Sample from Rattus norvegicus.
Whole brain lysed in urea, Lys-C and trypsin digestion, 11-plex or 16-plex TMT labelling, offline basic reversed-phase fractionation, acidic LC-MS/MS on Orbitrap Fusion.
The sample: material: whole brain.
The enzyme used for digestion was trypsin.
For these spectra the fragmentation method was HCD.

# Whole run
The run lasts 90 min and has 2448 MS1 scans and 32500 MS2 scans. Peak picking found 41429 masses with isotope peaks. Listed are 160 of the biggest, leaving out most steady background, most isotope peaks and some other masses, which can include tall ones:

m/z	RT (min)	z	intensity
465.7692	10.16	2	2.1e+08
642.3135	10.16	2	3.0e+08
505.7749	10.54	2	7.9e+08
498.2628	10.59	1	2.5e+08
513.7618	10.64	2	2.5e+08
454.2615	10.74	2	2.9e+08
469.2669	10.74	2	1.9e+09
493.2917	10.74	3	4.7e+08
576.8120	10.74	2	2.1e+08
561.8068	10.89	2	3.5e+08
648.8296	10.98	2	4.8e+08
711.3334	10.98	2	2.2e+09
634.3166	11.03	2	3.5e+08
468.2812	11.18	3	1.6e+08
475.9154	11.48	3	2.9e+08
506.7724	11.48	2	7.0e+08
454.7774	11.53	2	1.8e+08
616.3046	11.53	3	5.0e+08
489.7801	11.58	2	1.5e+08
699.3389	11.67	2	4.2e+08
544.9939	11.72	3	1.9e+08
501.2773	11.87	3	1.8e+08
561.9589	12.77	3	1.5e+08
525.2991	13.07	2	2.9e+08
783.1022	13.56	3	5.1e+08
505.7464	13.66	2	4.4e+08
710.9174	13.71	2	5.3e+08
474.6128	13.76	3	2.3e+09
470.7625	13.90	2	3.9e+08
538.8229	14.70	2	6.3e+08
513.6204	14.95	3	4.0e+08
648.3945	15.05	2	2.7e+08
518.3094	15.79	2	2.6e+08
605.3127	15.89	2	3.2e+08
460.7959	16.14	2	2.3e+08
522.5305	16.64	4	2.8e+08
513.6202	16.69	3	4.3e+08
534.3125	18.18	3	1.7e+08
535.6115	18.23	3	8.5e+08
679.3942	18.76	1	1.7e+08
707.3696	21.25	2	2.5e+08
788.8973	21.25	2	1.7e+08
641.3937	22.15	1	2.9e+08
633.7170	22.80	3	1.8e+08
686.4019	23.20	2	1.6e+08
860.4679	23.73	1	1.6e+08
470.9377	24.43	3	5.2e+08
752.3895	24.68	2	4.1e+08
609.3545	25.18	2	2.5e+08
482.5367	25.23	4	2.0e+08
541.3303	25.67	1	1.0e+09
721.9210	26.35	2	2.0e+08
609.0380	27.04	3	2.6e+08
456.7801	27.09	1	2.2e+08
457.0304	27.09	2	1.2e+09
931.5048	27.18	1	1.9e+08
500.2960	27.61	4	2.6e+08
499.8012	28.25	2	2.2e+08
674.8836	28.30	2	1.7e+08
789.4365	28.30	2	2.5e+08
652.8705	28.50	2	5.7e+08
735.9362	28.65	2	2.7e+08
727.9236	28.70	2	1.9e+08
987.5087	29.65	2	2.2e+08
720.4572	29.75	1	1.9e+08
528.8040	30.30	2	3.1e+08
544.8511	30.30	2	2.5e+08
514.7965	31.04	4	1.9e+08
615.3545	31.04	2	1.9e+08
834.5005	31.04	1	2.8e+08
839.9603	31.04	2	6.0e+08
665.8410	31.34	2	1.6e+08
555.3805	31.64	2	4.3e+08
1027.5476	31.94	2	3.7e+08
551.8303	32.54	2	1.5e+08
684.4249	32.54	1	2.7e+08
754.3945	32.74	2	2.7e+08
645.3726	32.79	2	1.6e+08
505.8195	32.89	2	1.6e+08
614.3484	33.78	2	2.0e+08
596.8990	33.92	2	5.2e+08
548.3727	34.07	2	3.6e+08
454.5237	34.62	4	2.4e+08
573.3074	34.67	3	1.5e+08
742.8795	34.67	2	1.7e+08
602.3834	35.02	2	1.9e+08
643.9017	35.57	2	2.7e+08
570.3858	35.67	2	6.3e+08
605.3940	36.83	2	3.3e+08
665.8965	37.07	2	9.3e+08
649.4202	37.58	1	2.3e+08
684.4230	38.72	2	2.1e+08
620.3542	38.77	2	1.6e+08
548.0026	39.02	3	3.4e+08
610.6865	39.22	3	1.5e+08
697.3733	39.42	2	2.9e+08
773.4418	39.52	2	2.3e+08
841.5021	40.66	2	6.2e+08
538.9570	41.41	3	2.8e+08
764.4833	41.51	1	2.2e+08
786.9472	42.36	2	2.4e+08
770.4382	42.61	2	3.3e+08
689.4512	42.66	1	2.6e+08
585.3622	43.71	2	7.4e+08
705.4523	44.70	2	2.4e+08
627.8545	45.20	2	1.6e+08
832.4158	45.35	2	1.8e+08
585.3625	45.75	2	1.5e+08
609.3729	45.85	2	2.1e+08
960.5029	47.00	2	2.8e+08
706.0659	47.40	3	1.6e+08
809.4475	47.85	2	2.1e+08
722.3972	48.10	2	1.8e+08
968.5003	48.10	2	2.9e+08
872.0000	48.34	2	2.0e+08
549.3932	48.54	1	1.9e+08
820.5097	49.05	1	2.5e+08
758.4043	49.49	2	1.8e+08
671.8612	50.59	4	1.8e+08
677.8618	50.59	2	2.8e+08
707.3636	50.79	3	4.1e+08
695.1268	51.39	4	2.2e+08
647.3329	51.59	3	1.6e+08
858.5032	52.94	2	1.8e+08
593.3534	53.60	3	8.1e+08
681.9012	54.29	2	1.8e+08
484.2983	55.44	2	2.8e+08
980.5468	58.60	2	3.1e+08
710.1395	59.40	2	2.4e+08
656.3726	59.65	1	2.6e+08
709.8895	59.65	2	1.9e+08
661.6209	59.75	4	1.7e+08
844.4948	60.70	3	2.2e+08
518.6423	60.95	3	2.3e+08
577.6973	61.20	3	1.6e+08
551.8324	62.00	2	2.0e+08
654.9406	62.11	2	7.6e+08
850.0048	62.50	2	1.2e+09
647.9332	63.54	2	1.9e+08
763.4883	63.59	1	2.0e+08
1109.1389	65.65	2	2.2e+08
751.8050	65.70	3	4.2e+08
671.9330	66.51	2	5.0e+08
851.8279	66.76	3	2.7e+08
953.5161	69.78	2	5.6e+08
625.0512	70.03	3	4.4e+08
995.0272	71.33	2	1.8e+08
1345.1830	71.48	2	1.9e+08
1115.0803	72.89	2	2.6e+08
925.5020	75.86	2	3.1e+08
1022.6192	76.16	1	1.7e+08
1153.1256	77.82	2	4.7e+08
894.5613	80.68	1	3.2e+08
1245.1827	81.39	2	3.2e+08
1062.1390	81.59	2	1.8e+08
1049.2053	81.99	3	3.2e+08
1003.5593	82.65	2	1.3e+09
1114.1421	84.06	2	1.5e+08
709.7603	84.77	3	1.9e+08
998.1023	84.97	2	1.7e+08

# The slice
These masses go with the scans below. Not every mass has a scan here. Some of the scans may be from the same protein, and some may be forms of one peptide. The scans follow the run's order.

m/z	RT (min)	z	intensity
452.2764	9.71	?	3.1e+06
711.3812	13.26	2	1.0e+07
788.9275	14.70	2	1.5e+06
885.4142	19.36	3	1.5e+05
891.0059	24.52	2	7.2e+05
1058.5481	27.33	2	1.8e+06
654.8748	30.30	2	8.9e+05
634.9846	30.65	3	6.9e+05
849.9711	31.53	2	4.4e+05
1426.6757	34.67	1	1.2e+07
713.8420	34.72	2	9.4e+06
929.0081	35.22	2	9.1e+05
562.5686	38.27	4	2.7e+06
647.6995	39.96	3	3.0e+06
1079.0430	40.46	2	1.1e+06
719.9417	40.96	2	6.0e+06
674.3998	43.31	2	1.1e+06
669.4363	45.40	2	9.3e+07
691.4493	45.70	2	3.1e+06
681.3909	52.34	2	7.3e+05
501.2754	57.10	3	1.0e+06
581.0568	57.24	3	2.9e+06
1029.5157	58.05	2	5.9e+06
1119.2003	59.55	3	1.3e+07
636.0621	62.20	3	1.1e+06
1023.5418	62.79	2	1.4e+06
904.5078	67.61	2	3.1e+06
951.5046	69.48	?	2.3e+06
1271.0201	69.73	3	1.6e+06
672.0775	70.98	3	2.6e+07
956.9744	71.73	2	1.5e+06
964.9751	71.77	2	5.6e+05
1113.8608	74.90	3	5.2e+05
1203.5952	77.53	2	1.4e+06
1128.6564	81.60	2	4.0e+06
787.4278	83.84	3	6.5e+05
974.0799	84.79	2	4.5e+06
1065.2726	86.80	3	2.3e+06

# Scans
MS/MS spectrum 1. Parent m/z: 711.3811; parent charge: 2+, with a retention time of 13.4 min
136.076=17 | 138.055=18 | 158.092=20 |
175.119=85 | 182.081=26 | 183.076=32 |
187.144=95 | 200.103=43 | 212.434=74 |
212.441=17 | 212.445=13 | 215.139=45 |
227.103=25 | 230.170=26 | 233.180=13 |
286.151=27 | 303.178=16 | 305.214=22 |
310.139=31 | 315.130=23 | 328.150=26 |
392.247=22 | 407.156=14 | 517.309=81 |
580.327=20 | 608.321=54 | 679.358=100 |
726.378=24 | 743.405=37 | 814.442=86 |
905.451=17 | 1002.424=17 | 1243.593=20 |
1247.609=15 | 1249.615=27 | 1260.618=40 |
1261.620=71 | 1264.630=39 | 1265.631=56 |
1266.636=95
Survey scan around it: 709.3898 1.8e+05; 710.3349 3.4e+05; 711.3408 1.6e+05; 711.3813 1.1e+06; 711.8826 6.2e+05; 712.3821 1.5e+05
Ion assignments: 158.092 y1-NH3, 175.119 y1, 286.151 y2-NH3, 303.178 y2, 305.214 tag ion, 310.139 internal-PET-H2O, 328.150 internal-PET, 392.247 b1, 517.309 y4, 580.327 a3, 608.321 b3, 679.358 b4, 726.378 y6-NH3, 743.405 y6, 814.442 y7, 905.451 b6
Call: (tmtpro)-SSEAPETLQR (confidence 99%)

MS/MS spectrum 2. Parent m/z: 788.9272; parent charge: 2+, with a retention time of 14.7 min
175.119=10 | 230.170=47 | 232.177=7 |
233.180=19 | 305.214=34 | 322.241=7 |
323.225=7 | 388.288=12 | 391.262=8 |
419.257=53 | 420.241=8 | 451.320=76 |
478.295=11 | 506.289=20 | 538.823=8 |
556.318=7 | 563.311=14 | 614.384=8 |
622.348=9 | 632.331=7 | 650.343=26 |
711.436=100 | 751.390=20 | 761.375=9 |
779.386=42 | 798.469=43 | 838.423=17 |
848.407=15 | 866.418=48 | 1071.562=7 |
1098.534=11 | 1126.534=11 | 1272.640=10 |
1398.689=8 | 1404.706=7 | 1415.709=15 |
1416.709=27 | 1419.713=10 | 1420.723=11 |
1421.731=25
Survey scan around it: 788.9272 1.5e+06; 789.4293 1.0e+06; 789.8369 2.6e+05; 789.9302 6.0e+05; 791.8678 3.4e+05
Ion assignments: 305.214 tag ion, 391.262 a1, 419.257 b1, 451.320 y1, 478.295 a2, 506.289 b2, 563.311 b3, 614.384 y2, 622.348 a4, 632.331 b4-H2O, 650.343 b4, 711.436 y3, 751.390 a5, 761.375 b5-H2O, 779.386 b5, 798.469 y4, 838.423 a6, 848.407 b6-H2O, 866.418 b6, 1071.562 y7, 1098.534 a8, 1126.534 b8
Call: (tmtpro)-NSGSESPYK(tmtpro) (confidence 99%)

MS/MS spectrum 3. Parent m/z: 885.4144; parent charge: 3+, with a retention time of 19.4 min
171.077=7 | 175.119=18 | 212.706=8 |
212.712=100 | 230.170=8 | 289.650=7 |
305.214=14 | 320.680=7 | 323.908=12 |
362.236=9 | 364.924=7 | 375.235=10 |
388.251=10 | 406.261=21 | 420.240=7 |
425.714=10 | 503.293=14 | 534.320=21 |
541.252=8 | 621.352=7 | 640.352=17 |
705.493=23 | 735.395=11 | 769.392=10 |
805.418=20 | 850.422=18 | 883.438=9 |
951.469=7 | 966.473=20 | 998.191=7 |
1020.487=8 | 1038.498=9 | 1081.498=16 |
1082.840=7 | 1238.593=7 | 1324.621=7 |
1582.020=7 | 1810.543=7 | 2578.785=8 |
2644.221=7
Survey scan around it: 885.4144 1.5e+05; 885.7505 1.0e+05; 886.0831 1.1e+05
Ion assignments: 175.119 y1, 305.214 tag ion, 320.680 y5++, 375.235 y3, 406.261 b1, 503.293 y4, 534.320 b2, 621.352 b3, 640.352 y5, 735.395 b4, 769.392 y6, 850.422 b5, 883.438 y7, 951.469 b6, 966.473 y8-CH4SO, 1020.487 b7-H2O, 1038.498 b7, 1081.498 y9-CH4SO, 1324.621 y12-CH4SO
Call: (tmtpro)-TQSNDTSLDSGVDM(ox)NEHQLSR (confidence 99%)

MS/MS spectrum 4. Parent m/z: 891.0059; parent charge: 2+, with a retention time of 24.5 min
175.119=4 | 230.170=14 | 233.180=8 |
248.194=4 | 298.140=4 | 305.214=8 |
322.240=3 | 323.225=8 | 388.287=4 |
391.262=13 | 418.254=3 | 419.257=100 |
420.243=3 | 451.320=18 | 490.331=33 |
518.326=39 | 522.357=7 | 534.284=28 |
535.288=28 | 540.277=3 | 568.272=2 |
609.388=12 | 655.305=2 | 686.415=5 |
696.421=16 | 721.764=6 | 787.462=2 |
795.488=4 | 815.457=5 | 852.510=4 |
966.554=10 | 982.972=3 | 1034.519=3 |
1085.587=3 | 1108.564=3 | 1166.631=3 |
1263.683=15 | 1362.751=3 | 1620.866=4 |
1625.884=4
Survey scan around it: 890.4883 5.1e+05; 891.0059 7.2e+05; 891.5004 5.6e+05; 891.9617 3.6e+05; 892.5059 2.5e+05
Ion assignments: 298.140 internal-PAE, 305.214 tag ion, 391.262 a1, 419.257 b1, 451.320 y1, 490.331 a2, 518.326 b2, 522.357 y2, 609.388 y3, 686.415 b4, 696.421 y4, 787.462 a5, 795.488 y5, 815.457 b5, 852.510 y6, 966.554 y8, 1085.587 b9, 1166.631 y10, 1263.683 y11, 1362.751 y12
Call: (tmtpro)-NVPAEGGGVSSAK(tmtpro) (confidence 99%)

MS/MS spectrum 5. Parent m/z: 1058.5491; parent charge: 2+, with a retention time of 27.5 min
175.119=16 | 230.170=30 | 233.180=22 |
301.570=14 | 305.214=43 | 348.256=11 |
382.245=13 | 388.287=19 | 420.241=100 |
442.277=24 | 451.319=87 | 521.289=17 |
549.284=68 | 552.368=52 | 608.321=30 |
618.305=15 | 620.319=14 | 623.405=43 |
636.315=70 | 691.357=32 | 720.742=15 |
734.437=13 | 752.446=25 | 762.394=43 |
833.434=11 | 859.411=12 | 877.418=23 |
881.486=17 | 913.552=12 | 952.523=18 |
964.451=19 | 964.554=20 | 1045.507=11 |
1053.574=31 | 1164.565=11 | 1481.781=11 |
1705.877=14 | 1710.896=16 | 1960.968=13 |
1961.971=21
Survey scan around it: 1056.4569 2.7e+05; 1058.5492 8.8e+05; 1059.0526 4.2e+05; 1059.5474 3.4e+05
Ion assignments: 305.214 tag ion, 420.241 b1, 451.319 y1, 521.289 a2, 549.284 b2, 552.368 y2, 608.321 a3, 618.305 b3-H2O, 623.405 y3, 636.315 b3, 734.437 y4-H2O, 752.446 y4, 859.411 b6-H2O, 877.418 b6, 881.486 y5, 952.523 y6, 964.451 b7, 1045.507 b8-H2O, 1053.574 y7, 1164.565 b9
Call: (tmtpro)-DESPGSSVTAEEATK(tmtpro) (confidence 99%)

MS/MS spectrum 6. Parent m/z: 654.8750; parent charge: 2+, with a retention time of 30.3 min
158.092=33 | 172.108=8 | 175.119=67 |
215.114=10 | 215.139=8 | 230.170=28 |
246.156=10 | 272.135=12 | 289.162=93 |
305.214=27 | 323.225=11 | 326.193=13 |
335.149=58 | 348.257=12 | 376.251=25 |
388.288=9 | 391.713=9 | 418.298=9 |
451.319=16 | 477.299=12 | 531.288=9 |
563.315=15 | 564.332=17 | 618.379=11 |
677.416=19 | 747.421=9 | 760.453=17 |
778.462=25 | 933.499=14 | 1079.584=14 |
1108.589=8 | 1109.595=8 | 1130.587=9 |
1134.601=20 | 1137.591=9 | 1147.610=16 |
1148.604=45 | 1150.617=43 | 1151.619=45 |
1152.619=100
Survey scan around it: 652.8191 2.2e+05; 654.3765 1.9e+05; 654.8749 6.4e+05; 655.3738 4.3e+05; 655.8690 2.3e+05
Ion assignments: 158.092 y1-NH3, 175.119 y1, 215.114 y2-NH3, 272.135 y3-NH3, 289.162 y3, 305.214 tag ion, 348.257 a1, 376.251 b1, 477.299 b2, 531.288 y5, 564.332 b3, 677.416 b4, 760.453 b5-H2O, 778.462 b5, 933.499 y9
Call: (tmtpro)-ATSLTLEGGR (confidence 99%)

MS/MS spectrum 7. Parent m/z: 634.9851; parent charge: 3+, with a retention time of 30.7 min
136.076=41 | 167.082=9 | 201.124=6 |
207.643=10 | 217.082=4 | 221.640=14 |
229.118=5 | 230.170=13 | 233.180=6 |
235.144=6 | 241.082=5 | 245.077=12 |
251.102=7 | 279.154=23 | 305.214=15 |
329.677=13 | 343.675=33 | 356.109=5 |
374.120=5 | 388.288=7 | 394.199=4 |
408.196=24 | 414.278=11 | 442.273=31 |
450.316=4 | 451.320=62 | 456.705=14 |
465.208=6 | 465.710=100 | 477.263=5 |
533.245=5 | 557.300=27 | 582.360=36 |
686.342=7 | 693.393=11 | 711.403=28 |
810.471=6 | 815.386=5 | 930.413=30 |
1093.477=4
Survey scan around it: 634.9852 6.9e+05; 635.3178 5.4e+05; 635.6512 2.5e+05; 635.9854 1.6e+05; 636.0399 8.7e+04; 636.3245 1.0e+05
Ion assignments: 136.076 Y immonium, 201.124 internal-VE-CO, 217.082 internal-DE-CO, 221.640 b1++, 229.118 internal-VE, 245.077 internal-DE, 279.154 b2++, 305.214 tag ion, 343.675 b3++, 356.109 internal-DEE-H2O, 374.120 internal-DEE, 408.196 b4++, 414.278 a1, 442.273 b1, 451.320 y1, 456.705 b5-H2O++, 465.710 b5++, 557.300 b2, 582.360 y2, 686.342 b3, 693.393 y3-H2O, 711.403 y3, 810.471 y4, 815.386 b4, 930.413 b5, 1093.477 b6
Call: (tmtpro)-HDEEDYVEMK(tmtpro) (confidence 99%)

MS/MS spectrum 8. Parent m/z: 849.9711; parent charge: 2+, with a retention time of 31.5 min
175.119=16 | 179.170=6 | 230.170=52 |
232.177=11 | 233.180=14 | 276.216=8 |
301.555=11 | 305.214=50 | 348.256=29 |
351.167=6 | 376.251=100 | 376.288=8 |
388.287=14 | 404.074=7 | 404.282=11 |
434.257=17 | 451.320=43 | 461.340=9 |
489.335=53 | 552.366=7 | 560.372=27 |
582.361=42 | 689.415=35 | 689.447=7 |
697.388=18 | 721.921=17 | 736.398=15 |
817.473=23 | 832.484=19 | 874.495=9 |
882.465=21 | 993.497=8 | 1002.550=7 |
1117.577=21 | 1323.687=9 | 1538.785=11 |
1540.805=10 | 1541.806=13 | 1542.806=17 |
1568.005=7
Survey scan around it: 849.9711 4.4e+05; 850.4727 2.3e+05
Ion assignments: 305.214 tag ion, 348.256 a1, 376.251 b1, 451.320 y1, 461.340 a2, 489.335 b2, 560.372 b3, 582.361 y2, 689.415 b4, 697.388 y3, 817.473 b5, 874.495 b6, 882.465 y5, 993.497 y6-NH3, 1002.550 b7, 1117.577 b8, 1323.687 y9
Call: (tmtpro)-ALAEQGQDMK(tmtpro) (confidence 99%)

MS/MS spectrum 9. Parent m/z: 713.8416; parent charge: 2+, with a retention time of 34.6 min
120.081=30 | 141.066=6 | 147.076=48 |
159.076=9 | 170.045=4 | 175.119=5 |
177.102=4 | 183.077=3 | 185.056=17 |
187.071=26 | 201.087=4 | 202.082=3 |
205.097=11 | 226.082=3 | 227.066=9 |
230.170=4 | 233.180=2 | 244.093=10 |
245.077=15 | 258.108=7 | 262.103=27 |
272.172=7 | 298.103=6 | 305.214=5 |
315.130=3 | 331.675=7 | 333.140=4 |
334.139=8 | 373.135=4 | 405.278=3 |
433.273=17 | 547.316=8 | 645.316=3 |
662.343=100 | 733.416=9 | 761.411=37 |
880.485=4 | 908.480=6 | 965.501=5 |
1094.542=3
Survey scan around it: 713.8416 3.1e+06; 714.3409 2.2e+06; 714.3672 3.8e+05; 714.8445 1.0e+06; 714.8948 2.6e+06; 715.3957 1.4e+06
Ion assignments: 120.081 F immonium, 147.076 y1, 159.076 internal-GE-CO, 177.102 internal-FG-CO, 183.077 internal-EA-H2O, 187.071 internal-GE, 201.087 internal-EA, 205.097 internal-FG, 244.093 y2-H2O, 245.077 y2-NH3, 258.108 internal-GEA, 262.103 y2, 305.214 tag ion, 315.130 y3-H2O, 333.140 y3, 334.139 internal-FGE, 373.135 internal-GEAD, 405.278 a1, 433.273 b1, 547.316 b2, 645.316 b3-NH3, 662.343 b3, 733.416 a4, 761.411 b4, 880.485 a5, 908.480 b5, 965.501 b6, 1094.542 b7
Call: (tmtpro)-QNDVFGEADQ (confidence 99%)

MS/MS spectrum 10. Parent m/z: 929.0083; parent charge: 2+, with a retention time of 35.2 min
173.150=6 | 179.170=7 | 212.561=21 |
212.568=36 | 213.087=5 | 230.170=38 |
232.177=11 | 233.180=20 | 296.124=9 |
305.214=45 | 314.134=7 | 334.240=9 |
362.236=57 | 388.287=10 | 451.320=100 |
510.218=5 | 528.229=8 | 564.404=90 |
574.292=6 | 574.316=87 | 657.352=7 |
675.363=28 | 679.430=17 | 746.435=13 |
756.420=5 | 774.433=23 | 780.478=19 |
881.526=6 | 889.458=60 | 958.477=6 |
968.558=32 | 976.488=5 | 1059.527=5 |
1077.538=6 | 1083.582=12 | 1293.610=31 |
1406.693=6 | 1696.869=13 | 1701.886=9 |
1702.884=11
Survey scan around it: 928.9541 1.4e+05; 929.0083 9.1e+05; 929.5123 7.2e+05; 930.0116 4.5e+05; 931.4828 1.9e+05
Ion assignments: 213.087 internal-PD, 296.124 internal-PDT-H2O, 305.214 tag ion, 314.134 internal-PDT, 334.240 a1, 362.236 b1, 451.320 y1, 528.229 internal-PDTVD, 564.404 y2, 574.316 b3, 657.352 b4-H2O, 675.363 b4, 679.430 y3, 746.435 a5, 756.420 b5-H2O, 774.433 b5, 780.478 y4, 881.526 y5, 889.458 b6, 958.477 b7-H2O, 968.558 y6, 976.488 b7, 1059.527 b8-H2O, 1077.538 b8, 1083.582 y7, 1293.610 b10, 1406.693 b11
Call: (tmtpro)-GPDTVDSTTDIK(tmtpro) (confidence 99%)

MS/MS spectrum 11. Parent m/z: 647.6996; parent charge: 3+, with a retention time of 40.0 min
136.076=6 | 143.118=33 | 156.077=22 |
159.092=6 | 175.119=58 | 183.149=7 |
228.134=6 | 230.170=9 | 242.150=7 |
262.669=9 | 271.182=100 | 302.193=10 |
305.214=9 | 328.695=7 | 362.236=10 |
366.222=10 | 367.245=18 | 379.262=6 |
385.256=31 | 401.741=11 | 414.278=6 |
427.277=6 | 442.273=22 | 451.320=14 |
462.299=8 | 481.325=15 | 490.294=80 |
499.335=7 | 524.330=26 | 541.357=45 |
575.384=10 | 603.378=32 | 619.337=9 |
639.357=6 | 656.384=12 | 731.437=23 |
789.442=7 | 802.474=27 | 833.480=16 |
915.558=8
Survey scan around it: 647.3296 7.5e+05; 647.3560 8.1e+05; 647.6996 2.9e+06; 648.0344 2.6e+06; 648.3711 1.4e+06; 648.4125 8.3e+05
Ion assignments: 175.119 y1, 242.150 internal-QI, 262.669 y4-NH3++, 271.182 y4++, 305.214 tag ion, 328.695 y5++, 362.236 b1, 367.245 internal-PIR, 427.277 y3-NH3, 462.299 a2, 490.294 b2, 524.330 y4-NH3, 541.357 y4, 575.384 a3, 603.378 b3, 639.357 y5-NH3, 656.384 y5, 731.437 b4, 802.474 b5, 915.558 b6
Call: (tmtpro)-GQIQALASPDDPIRR (confidence 99%)

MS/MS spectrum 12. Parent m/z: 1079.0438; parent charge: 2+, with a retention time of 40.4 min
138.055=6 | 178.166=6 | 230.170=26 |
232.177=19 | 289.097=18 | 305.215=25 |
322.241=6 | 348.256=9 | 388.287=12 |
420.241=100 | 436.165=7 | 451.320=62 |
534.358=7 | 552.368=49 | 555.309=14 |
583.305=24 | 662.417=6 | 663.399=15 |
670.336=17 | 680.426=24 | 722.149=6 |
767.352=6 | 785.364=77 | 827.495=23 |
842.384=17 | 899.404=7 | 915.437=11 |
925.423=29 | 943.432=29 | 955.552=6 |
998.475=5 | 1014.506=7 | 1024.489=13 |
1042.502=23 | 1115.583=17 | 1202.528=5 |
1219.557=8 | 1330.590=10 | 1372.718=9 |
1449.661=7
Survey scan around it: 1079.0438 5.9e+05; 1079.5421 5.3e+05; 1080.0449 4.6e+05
Ion assignments: 289.097 internal-C(cam)Q, 305.215 tag ion, 420.241 b1, 436.165 internal-C(cam)QF, 451.320 y1, 534.358 y2-H2O, 552.368 y2, 555.309 a2, 583.305 b2, 662.417 y3-H2O, 663.399 y3-NH3, 670.336 b3, 680.426 y3, 767.352 b4-H2O, 785.364 b4, 827.495 y4, 842.384 b5, 915.437 a6, 925.423 b6-H2O, 943.432 b6, 955.552 y5, 1014.506 a7, 1024.489 b7-H2O, 1042.502 b7, 1115.583 y6, 1202.528 b8, 1330.590 b9, 1372.718 y9
Call: (tmtpro)-DYSDGTVC(cam)QFQTK(tmtpro) (confidence 99%)

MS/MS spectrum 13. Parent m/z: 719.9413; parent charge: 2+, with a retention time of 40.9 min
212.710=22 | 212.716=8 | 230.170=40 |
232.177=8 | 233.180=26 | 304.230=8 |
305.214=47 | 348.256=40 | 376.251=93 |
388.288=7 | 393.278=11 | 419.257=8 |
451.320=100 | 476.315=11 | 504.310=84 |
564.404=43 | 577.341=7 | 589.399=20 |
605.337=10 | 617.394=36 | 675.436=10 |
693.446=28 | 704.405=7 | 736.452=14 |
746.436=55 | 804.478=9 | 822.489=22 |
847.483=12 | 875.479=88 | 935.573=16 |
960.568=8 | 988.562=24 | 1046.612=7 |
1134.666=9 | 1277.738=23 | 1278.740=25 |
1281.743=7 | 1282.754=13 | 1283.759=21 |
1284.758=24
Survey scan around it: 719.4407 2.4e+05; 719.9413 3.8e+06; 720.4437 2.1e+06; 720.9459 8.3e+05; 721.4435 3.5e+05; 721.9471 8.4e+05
Ion assignments: 305.214 tag ion, 348.256 a1, 376.251 b1, 451.320 y1, 476.315 a2, 504.310 b2, 564.404 y2, 589.399 a3, 617.394 b3, 675.436 y3-H2O, 693.446 y3, 746.436 b4, 804.478 y4-H2O, 822.489 y4, 847.483 a5, 875.479 b5, 935.573 y5, 960.568 a6, 988.562 b6, 1046.612 y6-NH3
Call: (tmtpro)-AQLEEIK(tmtpro) (confidence 85%) or (tmtpro)-AQIEELK(tmtpro) (confidence 10%)

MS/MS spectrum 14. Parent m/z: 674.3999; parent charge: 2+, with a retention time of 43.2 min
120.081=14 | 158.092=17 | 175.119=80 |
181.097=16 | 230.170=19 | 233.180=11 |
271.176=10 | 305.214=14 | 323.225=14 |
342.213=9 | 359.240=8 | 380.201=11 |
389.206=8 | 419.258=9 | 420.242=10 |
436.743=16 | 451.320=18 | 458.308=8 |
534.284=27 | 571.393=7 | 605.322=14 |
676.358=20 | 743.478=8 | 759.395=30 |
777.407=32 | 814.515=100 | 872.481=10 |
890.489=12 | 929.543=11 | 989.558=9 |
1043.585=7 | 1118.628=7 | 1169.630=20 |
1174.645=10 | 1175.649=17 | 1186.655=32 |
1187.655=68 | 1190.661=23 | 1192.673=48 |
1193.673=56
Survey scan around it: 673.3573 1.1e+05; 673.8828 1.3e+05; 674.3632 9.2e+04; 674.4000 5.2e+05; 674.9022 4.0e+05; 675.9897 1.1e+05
Ion assignments: 158.092 y1-NH3, 175.119 y1, 271.176 y2-NH3, 305.214 tag ion, 342.213 y3-NH3, 359.240 y3, 419.258 b1, 458.308 y4, 534.284 b2, 571.393 y5, 605.322 b3, 676.358 b4, 743.478 y7, 759.395 b5-H2O, 777.407 b5, 814.515 y8, 872.481 b6-H2O, 890.489 b6, 929.543 y9, 989.558 b7
Call: (tmtpro)-NDAATIVALR (confidence 99%)

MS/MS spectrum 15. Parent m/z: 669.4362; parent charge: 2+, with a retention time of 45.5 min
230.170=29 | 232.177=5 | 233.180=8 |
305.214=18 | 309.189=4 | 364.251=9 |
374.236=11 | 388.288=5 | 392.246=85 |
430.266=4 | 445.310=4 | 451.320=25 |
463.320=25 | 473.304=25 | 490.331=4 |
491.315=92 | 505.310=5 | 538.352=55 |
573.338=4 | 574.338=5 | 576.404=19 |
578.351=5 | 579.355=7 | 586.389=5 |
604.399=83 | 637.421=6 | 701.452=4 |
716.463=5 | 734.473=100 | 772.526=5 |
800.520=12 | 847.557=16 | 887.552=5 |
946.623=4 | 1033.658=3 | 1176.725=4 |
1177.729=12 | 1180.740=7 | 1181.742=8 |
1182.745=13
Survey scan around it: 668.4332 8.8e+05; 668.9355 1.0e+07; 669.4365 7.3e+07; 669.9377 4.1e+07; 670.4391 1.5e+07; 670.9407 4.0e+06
Ion assignments: 305.214 tag ion, 364.251 a1, 392.246 b1, 451.320 y1, 463.320 a2, 473.304 b2-H2O, 491.315 b2, 538.352 y2, 576.404 a3, 586.389 b3-H2O, 604.399 b3, 637.421 y3, 701.452 b4, 716.463 y4-H2O, 734.473 y4, 772.526 a5, 800.520 b5, 847.557 y5, 887.552 b6, 946.623 y6
Call: (tmtpro)-SVLPVSK(tmtpro) (confidence 99%)

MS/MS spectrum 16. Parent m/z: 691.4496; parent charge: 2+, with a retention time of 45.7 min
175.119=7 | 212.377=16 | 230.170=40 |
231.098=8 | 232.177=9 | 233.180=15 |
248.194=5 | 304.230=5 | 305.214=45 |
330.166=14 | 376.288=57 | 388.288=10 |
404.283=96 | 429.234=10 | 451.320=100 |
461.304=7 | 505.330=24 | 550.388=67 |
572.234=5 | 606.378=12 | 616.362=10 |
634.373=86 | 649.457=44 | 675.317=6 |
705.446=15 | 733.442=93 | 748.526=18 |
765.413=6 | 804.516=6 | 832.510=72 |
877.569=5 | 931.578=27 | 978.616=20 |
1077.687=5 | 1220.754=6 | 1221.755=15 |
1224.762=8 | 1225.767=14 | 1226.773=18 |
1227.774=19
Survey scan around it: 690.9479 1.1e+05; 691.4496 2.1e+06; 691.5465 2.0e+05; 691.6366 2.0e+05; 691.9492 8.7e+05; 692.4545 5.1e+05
Ion assignments: 231.098 internal-TE, 305.214 tag ion, 330.166 internal-TEV, 376.288 a1, 404.283 b1, 429.234 internal-TEVV, 451.320 y1, 505.330 b2, 550.388 y2, 606.378 a3, 616.362 b3-H2O, 634.373 b3, 649.457 y3, 705.446 a4, 733.442 b4, 748.526 y4, 804.516 a5, 832.510 b5, 877.569 y5, 931.578 b6, 978.616 y6
Call: (tmtpro)-VTEVVVK(tmtpro) (confidence 99%)

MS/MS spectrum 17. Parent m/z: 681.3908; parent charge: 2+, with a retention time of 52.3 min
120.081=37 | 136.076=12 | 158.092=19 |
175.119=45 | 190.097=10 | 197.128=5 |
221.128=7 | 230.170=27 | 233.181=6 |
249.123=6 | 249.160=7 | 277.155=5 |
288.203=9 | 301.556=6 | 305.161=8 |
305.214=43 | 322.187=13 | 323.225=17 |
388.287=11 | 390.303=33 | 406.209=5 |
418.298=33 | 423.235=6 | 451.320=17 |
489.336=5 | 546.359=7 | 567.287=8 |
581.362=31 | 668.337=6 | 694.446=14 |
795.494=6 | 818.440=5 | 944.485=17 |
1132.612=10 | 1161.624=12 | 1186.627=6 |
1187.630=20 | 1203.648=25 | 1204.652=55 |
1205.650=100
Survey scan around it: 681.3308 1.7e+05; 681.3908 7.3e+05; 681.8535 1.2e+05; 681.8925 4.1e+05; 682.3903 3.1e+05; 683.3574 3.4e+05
Ion assignments: 120.081 F immonium, 136.076 Y immonium, 158.092 y1-NH3, 175.119 y1, 221.128 internal-TF-CO, 249.123 internal-TF, 249.160 internal-YI-CO, 277.155 internal-YI, 305.161 y2-NH3, 305.214 tag ion, 322.187 y2, 390.303 a1, 406.209 y3-NH3, 418.298 b1, 423.235 y3, 567.287 y5, 581.362 b2, 668.337 y6, 694.446 b3, 795.494 b4, 944.485 y8
Call: (tmtpro)-IYITGSTFR (confidence 99%)

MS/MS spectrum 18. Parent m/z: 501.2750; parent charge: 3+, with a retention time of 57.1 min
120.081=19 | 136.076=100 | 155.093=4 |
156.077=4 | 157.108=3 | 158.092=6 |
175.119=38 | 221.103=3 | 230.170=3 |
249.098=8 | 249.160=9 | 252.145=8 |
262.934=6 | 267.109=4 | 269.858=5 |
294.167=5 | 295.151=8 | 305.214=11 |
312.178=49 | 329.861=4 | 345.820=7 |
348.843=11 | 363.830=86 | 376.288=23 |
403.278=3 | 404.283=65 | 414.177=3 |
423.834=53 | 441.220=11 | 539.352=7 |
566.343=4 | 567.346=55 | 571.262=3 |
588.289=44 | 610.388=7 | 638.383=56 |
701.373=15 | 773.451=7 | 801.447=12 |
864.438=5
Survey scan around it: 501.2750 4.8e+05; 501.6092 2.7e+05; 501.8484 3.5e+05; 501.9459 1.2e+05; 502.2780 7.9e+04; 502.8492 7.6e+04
Ion assignments: 120.081 F immonium, 136.076 Y immonium, 157.108 y1-H2O, 158.092 y1-NH3, 175.119 y1, 249.098 internal-EH-H2O, 267.109 internal-EH, 294.167 y2-H2O, 295.151 y2-NH3, 305.214 tag ion, 312.178 y2, 376.288 a1, 404.283 b1, 414.177 internal-FEH, 441.220 y3, 539.352 a2, 567.346 b2, 571.262 y4-NH3, 588.289 y4, 610.388 a3, 638.383 b3, 701.373 y5, 773.451 a4, 801.447 b4, 864.438 y6
Call: (tmtpro)-VYAYIFEHR (confidence 99%)

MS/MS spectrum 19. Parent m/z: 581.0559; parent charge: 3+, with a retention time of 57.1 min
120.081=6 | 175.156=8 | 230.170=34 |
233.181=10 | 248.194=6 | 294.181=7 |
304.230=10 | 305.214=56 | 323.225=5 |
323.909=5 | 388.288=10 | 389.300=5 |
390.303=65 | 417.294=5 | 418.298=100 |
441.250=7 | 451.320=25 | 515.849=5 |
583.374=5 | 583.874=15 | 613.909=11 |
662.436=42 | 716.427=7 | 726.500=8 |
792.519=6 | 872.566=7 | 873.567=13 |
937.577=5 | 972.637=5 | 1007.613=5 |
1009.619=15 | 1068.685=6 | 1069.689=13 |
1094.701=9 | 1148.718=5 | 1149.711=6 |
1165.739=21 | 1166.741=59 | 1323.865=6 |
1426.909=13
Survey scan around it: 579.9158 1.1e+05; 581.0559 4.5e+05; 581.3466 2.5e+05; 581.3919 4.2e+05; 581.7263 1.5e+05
Ion assignments: 120.081 F immonium, 294.181 internal-PPV, 305.214 tag ion, 390.303 a1, 418.298 b1, 441.250 internal-PPVF, 451.320 y1, 515.849 y3++, 613.909 y5++, 662.436 y6++, 1323.865 y6
Call: (tmtpro)-LPPVFK(tmtpro)K(tmtpro) (confidence 98%)

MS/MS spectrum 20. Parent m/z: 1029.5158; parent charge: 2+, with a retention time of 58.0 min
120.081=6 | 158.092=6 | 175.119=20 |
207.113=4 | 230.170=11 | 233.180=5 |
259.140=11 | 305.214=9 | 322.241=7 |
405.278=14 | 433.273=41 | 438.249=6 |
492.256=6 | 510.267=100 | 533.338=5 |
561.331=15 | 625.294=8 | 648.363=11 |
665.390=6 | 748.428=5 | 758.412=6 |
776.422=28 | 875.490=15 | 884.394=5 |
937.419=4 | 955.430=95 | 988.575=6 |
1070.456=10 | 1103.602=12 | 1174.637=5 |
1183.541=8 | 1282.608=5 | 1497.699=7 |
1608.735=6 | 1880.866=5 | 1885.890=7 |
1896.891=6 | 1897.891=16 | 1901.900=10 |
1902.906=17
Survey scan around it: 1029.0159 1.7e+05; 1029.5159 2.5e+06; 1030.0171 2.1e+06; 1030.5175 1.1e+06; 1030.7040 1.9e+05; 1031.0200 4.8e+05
Ion assignments: 120.081 F immonium, 158.092 y1-NH3, 175.119 y1, 259.140 y2-NH3, 305.214 tag ion, 405.278 a1, 433.273 b1, 492.256 y4-H2O, 510.267 y4, 533.338 a2, 561.331 b2, 625.294 y5, 648.363 b3, 748.428 a4, 758.412 b4-H2O, 776.422 b4, 875.490 b5, 884.394 y7, 937.419 y8-H2O, 955.430 y8, 988.575 b6, 1070.456 y9, 1103.602 b7, 1174.637 b8, 1183.541 y10, 1282.608 y11, 1497.699 y13, 1608.735 y14-NH3
Call: (tmtpro)-QQSQVLDAMQDSFTR (confidence 99%)

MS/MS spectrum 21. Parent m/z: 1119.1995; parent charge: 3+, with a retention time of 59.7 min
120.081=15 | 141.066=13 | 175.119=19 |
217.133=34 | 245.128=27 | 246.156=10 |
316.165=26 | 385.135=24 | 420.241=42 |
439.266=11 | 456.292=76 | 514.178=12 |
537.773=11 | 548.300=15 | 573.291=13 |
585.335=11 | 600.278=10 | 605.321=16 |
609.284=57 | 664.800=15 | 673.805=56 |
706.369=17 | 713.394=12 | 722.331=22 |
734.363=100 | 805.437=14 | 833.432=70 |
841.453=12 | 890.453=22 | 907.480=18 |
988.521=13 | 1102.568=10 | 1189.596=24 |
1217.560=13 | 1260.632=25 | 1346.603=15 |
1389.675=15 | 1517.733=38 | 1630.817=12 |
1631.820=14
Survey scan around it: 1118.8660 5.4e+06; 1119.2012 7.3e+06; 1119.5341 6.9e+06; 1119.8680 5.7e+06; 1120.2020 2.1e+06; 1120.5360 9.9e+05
Ion assignments: 120.081 F immonium, 175.119 y1, 217.133 internal-PF-CO, 245.128 internal-PF, 246.156 y2, 316.165 internal-PFA, 420.241 b1, 439.266 y4-NH3, 456.292 y4, 548.300 b2, 585.335 y5, 605.321 b3, 706.369 a4, 713.394 y6, 734.363 b4, 805.437 a5, 833.432 b5, 841.453 y7, 890.453 b6, 988.521 y8, 1102.568 y9, 1189.596 y10, 1217.560 b9-CH4SO, 1260.632 y11, 1346.603 b10-CH4SO, 1389.675 y12, 1517.733 y14, 1630.817 y15, 1631.820 y15 13C
Call: (tmtpro)-DQGEVGM(ox)EDEPFALGAEASNFQQEPIAR (confidence 99%)

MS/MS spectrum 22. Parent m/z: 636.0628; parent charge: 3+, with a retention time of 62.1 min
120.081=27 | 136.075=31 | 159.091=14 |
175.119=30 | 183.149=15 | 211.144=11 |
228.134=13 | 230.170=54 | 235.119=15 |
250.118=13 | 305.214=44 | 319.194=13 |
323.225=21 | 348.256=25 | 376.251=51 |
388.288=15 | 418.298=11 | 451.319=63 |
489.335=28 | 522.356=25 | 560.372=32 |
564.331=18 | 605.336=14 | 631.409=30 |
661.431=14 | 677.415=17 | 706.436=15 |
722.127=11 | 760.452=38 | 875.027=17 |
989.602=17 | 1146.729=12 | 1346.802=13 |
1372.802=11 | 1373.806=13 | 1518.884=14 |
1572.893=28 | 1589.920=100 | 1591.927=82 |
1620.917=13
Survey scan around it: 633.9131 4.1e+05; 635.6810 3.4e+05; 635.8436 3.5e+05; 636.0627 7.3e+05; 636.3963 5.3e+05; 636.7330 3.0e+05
Ion assignments: 305.214 tag ion, 348.256 a1, 376.251 b1, 451.319 y1, 489.335 b2, 522.356 y2, 560.372 b3, 631.409 b4, 661.431 y3-NH3, 760.452 b5, 1146.729 y7, 1346.802 y9
Call: (tmtpro)-ALAAELNQLRAK(tmtpro) (confidence 99%)

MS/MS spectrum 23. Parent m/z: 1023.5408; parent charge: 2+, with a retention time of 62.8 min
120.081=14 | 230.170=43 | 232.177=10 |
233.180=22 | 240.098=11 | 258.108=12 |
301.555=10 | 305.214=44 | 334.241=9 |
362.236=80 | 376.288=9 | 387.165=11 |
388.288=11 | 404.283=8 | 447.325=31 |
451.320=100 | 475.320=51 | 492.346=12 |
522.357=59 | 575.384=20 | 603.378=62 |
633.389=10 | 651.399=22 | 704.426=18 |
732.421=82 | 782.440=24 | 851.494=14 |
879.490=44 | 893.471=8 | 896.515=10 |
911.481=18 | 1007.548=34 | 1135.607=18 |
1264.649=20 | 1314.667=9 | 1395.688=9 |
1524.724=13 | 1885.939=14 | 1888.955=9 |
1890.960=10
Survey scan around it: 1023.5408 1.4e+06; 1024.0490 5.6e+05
Ion assignments: 120.081 F immonium, 240.098 internal-QE-H2O, 258.108 internal-QE, 305.214 tag ion, 334.241 a1, 362.236 b1, 447.325 a2, 451.320 y1, 475.320 b2, 522.357 y2, 575.384 a3, 603.378 b3, 633.389 y3-H2O, 651.399 y3, 704.426 a4, 732.421 b4, 782.440 y4, 851.494 a5, 879.490 b5, 893.471 y5-H2O, 911.481 y5, 1007.548 b6, 1135.607 b7, 1264.649 b8, 1314.667 y8, 1395.688 b9, 1524.724 b10
Call: (tmtpro)-GLQEFQQEMEAK(tmtpro) (confidence 99%)

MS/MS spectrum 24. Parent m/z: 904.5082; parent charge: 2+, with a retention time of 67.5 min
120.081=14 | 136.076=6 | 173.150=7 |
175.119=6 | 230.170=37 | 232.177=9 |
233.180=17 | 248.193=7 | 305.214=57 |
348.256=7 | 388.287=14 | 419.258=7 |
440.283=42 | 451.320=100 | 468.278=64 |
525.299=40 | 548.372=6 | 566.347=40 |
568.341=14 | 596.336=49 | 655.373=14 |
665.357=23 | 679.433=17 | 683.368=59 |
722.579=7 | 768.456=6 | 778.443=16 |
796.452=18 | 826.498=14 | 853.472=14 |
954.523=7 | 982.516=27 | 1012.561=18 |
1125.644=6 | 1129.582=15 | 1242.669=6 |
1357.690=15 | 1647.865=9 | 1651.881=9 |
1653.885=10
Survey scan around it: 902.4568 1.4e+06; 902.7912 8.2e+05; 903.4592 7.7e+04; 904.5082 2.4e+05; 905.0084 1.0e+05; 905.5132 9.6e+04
Ion assignments: 120.081 F immonium, 136.076 Y immonium, 305.214 tag ion, 440.283 a1, 451.320 y1, 468.278 b1, 525.299 b2, 566.347 y2, 568.341 a3, 596.336 b3, 655.373 a4, 665.357 b4-H2O, 679.433 y3, 683.368 b4, 768.456 a5, 778.443 b5-H2O, 796.452 b5, 826.498 y4, 853.472 b6, 954.523 a7, 982.516 b7, 1012.561 y6, 1125.644 y7, 1129.582 b8, 1242.669 b9, 1357.690 b10
Call: (tmtpro)-YGASIGEFIDK(tmtpro) (confidence 99%)

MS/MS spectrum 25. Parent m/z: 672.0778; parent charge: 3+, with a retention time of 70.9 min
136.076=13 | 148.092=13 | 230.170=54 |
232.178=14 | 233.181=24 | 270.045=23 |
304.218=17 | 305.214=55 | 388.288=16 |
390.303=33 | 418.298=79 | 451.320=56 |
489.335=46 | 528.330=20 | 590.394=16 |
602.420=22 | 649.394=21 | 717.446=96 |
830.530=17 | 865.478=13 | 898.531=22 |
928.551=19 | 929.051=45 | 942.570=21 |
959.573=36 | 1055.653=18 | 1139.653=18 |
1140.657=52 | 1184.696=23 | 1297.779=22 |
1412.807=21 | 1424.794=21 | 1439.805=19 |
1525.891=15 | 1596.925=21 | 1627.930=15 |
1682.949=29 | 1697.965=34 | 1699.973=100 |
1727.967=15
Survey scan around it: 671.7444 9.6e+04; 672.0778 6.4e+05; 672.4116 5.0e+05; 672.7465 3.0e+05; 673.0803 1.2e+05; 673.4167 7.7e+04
Ion assignments: 136.076 Y immonium, 304.218 y2++, 305.214 tag ion, 390.303 a1, 418.298 b1, 451.320 y1, 489.335 b2, 528.330 y6++, 590.394 y2-NH3, 602.420 b3, 649.394 y8++, 717.446 b4, 830.530 b5, 942.570 y5, 959.573 b6, 1055.653 y6, 1184.696 y7, 1297.779 y8, 1412.807 y9, 1525.891 y10, 1596.925 y11
Call: (tmtpro)-LALDIEIATYRK(tmtpro) (confidence 99%)

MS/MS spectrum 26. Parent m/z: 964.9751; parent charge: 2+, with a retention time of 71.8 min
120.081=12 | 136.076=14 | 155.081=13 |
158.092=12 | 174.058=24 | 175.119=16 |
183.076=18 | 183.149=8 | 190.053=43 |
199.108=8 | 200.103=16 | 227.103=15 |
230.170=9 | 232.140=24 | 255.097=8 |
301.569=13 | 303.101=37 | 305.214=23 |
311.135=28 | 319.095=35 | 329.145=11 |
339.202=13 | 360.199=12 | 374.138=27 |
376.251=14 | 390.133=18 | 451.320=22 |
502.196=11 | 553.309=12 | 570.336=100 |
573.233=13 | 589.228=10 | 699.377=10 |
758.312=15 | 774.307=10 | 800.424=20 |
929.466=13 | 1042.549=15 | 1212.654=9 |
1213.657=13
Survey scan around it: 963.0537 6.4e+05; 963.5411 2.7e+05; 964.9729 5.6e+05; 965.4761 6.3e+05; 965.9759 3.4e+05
Ion assignments: 158.092 y1-NH3, 175.119 y1, 190.053 b1, 199.108 internal-EP-CO, 200.103 internal-AQ, 227.103 internal-EP, 232.140 y2, 255.097 b2-CH4SO, 311.135 internal-EAQ-H2O, 319.095 b2, 329.145 internal-EAQ, 339.202 internal-PLQ, 360.199 y3, 390.133 b3, 553.309 y5-NH3, 570.336 y5, 589.228 b5, 699.377 y6, 774.307 b7, 800.424 y7, 929.466 y8, 1042.549 y9, 1212.654 y11, 1213.657 y11 13C
Call: (ac)-M(ox)EAQAQGLLETEPLQGR (confidence 99%)

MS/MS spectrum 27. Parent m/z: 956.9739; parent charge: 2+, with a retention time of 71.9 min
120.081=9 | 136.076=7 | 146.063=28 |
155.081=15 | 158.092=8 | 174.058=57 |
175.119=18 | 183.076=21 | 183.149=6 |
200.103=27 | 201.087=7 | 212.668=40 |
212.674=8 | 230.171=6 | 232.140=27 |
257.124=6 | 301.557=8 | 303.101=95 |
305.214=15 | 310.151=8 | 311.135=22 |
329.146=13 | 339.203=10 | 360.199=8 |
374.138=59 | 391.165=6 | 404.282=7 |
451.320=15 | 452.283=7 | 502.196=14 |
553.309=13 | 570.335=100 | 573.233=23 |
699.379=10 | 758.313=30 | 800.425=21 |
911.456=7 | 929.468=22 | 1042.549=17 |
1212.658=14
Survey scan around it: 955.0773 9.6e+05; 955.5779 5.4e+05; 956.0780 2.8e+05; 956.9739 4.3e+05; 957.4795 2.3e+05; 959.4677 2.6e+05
Against scan 26, this peptide measures about 16.00 Da lighter. Shared peaks include that scan's y2, y3, y5, y6, y7, y8, y9 and y11. Shifted by that mass: scan 26's b2 to 303.101, b3 to 374.138, b5 to 573.233, b7 to 758.313.
Ion assignments: 146.063 a1, 158.092 y1-NH3, 174.058 b1, 175.119 y1, 183.076 internal-EA-H2O, 200.103 internal-AQ, 201.087 internal-EA, 232.140 y2, 257.124 internal-AQG, 303.101 b2, 311.135 internal-EAQ-H2O, 329.146 internal-EAQ, 339.203 internal-PLQ, 360.199 y3, 374.138 b3, 502.196 b4, 553.309 y5-NH3, 570.335 y5, 573.233 b5, 699.379 y6, 758.313 b7, 800.425 y7, 911.456 y8-H2O, 929.468 y8, 1042.549 y9, 1212.658 y11
Call: (ac)-MEAQAQGLLETEPLQGR (confidence 99%)

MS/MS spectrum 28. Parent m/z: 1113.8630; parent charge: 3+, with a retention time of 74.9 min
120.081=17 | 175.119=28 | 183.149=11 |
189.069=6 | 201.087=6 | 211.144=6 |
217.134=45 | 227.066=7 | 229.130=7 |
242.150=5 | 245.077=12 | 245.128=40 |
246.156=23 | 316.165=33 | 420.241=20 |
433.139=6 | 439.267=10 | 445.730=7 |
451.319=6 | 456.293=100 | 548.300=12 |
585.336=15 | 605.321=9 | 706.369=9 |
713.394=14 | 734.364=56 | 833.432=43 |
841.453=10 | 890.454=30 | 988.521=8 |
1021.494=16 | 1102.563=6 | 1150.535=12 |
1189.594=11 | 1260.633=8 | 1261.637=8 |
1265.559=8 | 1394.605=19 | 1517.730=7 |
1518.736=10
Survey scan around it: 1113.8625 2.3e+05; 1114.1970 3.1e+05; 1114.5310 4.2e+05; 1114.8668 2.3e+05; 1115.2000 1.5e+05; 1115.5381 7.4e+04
Relative to scan 21, the neutral mass is about 16.01 Da lighter. The peaks in common include that scan's y5, y6, y7, y8, y9, y10, y11 and y14.
Ion assignments: 120.081 F immonium, 175.119 y1, 183.149 internal-PI-CO, 189.069 internal-GM, 201.087 internal-AE, 211.144 internal-PI, 217.134 internal-PF-CO, 227.066 internal-ED-H2O, 229.130 y2-NH3, 242.150 internal-ALG, 245.077 internal-ED, 245.128 internal-PF, 246.156 y2, 316.165 internal-PFA, 420.241 b1, 433.139 internal-GMED, 439.267 y4-NH3, 456.293 y4, 548.300 b2, 585.336 y5, 605.321 b3, 706.369 a4, 713.394 y6, 734.364 b4, 833.432 b5, 841.453 y7, 890.454 b6, 988.521 y8, 1021.494 b7, 1102.563 y9, 1150.535 b8, 1189.594 y10, 1260.633 y11, 1261.637 y11 13C, 1265.559 b9, 1394.605 b10, 1517.730 y14, 1518.736 y14 13C
Call: (tmtpro)-DQGEVGMEDEPFALGAEASNFQQEPIAR (confidence 99%)

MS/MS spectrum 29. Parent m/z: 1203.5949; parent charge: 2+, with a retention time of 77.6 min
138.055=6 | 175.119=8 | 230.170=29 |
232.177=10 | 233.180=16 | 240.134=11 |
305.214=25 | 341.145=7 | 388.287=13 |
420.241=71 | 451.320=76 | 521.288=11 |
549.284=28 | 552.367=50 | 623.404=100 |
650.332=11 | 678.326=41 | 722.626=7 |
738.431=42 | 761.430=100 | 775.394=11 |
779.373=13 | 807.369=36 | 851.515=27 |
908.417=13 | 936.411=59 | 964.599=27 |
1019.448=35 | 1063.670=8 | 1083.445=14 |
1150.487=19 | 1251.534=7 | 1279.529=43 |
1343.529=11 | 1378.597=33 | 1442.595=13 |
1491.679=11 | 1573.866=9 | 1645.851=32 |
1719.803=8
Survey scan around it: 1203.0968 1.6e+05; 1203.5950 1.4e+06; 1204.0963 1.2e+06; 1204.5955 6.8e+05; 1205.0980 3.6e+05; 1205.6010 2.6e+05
Ion assignments: 305.214 tag ion, 420.241 b1, 451.320 y1, 521.288 a2, 549.284 b2, 552.367 y2, 623.404 y3, 650.332 a3, 678.326 b3, 738.431 y4, 779.373 a4, 807.369 b4, 851.515 y5, 908.417 a5, 936.411 b5, 964.599 y6, 1019.448 b6-CH4SO, 1063.670 y7, 1083.445 b6, 1150.487 b7-CH4SO, 1279.529 b8-CH4SO, 1343.529 b8, 1378.597 b9-CH4SO, 1442.595 b9, 1491.679 b10-CH4SO, 1719.803 b12-CH4SO
Call: (tmtpro)-DEEEEM(ox)MEVLLDATK(tmtpro) (confidence 95%)

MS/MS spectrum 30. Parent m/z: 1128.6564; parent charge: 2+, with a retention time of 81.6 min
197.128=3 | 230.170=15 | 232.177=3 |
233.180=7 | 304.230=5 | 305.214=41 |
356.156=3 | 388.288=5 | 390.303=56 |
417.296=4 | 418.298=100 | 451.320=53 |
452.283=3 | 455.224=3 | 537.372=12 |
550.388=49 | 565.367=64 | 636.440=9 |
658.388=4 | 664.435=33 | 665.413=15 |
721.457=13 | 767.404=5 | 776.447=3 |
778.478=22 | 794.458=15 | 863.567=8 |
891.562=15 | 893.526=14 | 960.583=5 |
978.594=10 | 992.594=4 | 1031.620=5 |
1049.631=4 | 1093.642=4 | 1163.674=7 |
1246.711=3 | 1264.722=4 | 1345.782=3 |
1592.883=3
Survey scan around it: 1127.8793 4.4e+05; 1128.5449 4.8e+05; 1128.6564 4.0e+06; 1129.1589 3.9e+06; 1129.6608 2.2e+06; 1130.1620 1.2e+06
Ion assignments: 305.214 tag ion, 390.303 a1, 418.298 b1, 451.320 y1, 537.372 a2, 550.388 y2, 565.367 b2, 636.440 a3, 664.435 b3, 665.413 y3, 721.457 b4, 776.447 y4-H2O, 778.478 b5, 794.458 y4, 863.567 a6, 891.562 b6, 893.526 y5, 960.583 b7-H2O, 978.594 b7, 992.594 y6, 1031.620 b8-H2O, 1049.631 b8, 1093.642 y7, 1163.674 b9, 1246.711 b10-H2O, 1264.722 b10, 1345.782 b11-H2O, 1592.883 y13
Call: (tmtpro)-IFVGGLSANTVVEDVK(tmtpro) (confidence 99%)

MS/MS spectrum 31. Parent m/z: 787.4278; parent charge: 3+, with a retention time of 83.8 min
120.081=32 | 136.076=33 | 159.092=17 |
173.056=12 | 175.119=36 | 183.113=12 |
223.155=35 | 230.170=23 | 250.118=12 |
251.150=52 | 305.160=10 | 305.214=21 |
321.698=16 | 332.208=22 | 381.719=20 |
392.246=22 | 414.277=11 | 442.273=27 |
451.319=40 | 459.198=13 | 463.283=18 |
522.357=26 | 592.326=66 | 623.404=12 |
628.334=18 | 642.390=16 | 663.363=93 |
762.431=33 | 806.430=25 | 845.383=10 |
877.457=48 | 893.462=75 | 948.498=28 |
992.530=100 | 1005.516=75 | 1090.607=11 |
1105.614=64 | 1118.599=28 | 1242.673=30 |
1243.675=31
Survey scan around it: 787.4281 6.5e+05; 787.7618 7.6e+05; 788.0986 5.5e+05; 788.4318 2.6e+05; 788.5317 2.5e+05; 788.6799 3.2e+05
Ion assignments: 120.081 F immonium, 159.092 W immonium, 175.119 y1, 223.155 internal-IH-CO, 251.150 internal-IH, 305.160 y2-NH3, 305.214 tag ion, 392.246 b1, 459.198 internal-SGWQ, 463.283 b2, 592.326 b3, 628.334 b10++, 663.363 b4, 762.431 b5, 806.430 y6, 877.457 b6, 893.462 y7, 948.498 b7, 992.530 y8, 1005.516 b8, 1090.607 a9, 1105.614 y9, 1118.599 b9, 1242.673 y10, 1243.675 y10 13C
Call: (tmtpro)-SAEAVDAGIHLVSGWQIFR (confidence 99%)

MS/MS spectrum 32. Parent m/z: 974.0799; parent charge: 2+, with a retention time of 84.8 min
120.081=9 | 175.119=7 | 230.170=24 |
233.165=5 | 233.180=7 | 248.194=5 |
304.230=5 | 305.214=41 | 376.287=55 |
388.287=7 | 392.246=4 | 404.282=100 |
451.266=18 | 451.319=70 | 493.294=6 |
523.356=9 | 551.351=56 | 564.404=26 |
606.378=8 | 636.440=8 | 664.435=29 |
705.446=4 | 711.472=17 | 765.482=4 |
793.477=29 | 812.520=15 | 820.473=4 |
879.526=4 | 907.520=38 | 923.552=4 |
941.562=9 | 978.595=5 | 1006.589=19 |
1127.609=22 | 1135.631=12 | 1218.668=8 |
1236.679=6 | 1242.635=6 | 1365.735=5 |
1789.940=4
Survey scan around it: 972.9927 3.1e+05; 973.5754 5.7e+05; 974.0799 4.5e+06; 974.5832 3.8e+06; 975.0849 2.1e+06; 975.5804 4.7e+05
Ion assignments: 120.081 F immonium, 305.214 tag ion, 376.287 a1, 404.282 b1, 451.319 y1, 523.356 a2, 551.351 b2, 564.404 y2, 636.440 a3, 664.435 b3, 711.472 y3, 765.482 a4, 793.477 b4, 812.520 y4, 879.526 a5, 907.520 b5, 923.552 y5-H2O, 941.562 y5, 978.595 a6, 1006.589 b6, 1135.631 b7, 1218.668 b8-H2O, 1236.679 b8, 1365.735 b9-H2O
Call: (tmtpro)-VFLENVETFIK(tmtpro) (confidence 99%)

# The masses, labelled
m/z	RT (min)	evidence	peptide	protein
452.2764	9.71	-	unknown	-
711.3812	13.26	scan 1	(tmtpro)-SSEAPETLQR	Tars2
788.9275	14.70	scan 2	(tmtpro)-NSGSESPYK(tmtpro)	Scaper
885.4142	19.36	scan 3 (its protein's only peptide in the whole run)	(tmtpro)-TQSNDTSLDSGVDM(ox)NEHQLSR	Fam171b (rests on one peptide)
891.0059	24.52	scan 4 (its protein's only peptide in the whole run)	(tmtpro)-NVPAEGGGVSSAK(tmtpro)	Adra1a (rests on one peptide)
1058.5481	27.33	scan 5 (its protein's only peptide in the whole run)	(tmtpro)-DESPGSSVTAEEATK(tmtpro)	Xrcc5 (rests on one peptide)
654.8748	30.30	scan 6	(tmtpro)-ATSLTLEGGR	Usp32
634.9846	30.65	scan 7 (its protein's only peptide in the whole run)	(tmtpro)-HDEEDYVEMK(tmtpro)	Suds3 (rests on one peptide)
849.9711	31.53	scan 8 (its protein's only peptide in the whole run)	(tmtpro)-ALAEQGQDMK(tmtpro)	Jakmip3 (rests on one peptide)
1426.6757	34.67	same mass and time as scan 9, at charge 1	(tmtpro)-QNDVFGEADQ	Gdi1
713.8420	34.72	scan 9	(tmtpro)-QNDVFGEADQ	Gdi1
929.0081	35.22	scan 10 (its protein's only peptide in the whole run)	(tmtpro)-GPDTVDSTTDIK(tmtpro)	Lamp1 (rests on one peptide)
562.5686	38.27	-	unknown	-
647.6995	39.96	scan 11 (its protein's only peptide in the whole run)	(tmtpro)-GQIQALASPDDPIRR	Tcp11l1 (rests on one peptide)
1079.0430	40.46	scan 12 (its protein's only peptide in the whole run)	(tmtpro)-DYSDGTVC(cam)QFQTK(tmtpro)	Golga7b (rests on one peptide)
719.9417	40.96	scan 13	(tmtpro)-AQLEEIK(tmtpro)	Atp5pb (or a close relative)
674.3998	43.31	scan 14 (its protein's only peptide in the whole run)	(tmtpro)-NDAATIVALR	Nacc2 (rests on one peptide)
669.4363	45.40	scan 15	(tmtpro)-SVLPVSK(tmtpro)	Pgm2l1
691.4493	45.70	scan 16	(tmtpro)-VTEVVVK(tmtpro)	Clu
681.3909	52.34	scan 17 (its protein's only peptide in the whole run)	(tmtpro)-IYITGSTFR	Vtn (rests on one peptide)
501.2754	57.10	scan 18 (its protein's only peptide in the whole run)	(tmtpro)-VYAYIFEHR	Ache (rests on one peptide)
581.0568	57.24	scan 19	(tmtpro)-LPPVFK(tmtpro)K(tmtpro)	Acaa2
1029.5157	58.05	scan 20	(tmtpro)-QQSQVLDAMQDSFTR	Clu
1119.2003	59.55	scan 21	(tmtpro)-DQGEVGM(ox)EDEPFALGAEASNFQQEPIAR	Synpo
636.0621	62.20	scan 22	(tmtpro)-ALAAELNQLRAK(tmtpro)	Gfap
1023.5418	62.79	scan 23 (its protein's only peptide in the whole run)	(tmtpro)-GLQEFQQEMEAK(tmtpro)	Prex2 (rests on one peptide)
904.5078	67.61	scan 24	(tmtpro)-YGASIGEFIDK(tmtpro)	Atp5pb
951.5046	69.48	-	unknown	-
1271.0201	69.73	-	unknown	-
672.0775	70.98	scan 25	(tmtpro)-LALDIEIATYRK(tmtpro)	Gfap (or a close relative)
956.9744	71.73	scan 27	(ac)-MEAQAQGLLETEPLQGR	Tpd52l1
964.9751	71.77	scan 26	(ac)-M(ox)EAQAQGLLETEPLQGR	Tpd52l1
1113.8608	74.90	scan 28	(tmtpro)-DQGEVGMEDEPFALGAEASNFQQEPIAR	Synpo
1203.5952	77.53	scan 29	(tmtpro)-DEEEEM(ox)MEVLLDATK(tmtpro)	Tnr
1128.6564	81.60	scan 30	(tmtpro)-IFVGGLSANTVVEDVK(tmtpro)	Msi2
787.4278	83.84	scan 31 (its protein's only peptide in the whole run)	(tmtpro)-SAEAVDAGIHLVSGWQIFR	Ddo (rests on one peptide)
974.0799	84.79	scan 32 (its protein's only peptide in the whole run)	(tmtpro)-VFLENVETFIK(tmtpro)	Ikbkap (rests on one peptide)
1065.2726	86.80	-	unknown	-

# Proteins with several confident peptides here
- Scans 13 and 24: 2 peptides of ATP synthase peripheral stalk subunit b, mitochondrial (Atp5pb, P19511). These scans cover residues 116-126 and 133-139 of its 256 residues. 1 of the peptides could also come from a close relative.
- Scans 16 and 20: 2 peptides of Clusterin (Clu, P05371). These scans cover residues 167-181 and 400-406 of its 447 residues.
- Scans 22 and 25: 2 peptides of Glial fibrillary acidic protein (Gfap, P47819). These scans cover residues 94-105 and 355-366 of its 430 residues. 1 of the peptides could also come from a close relative.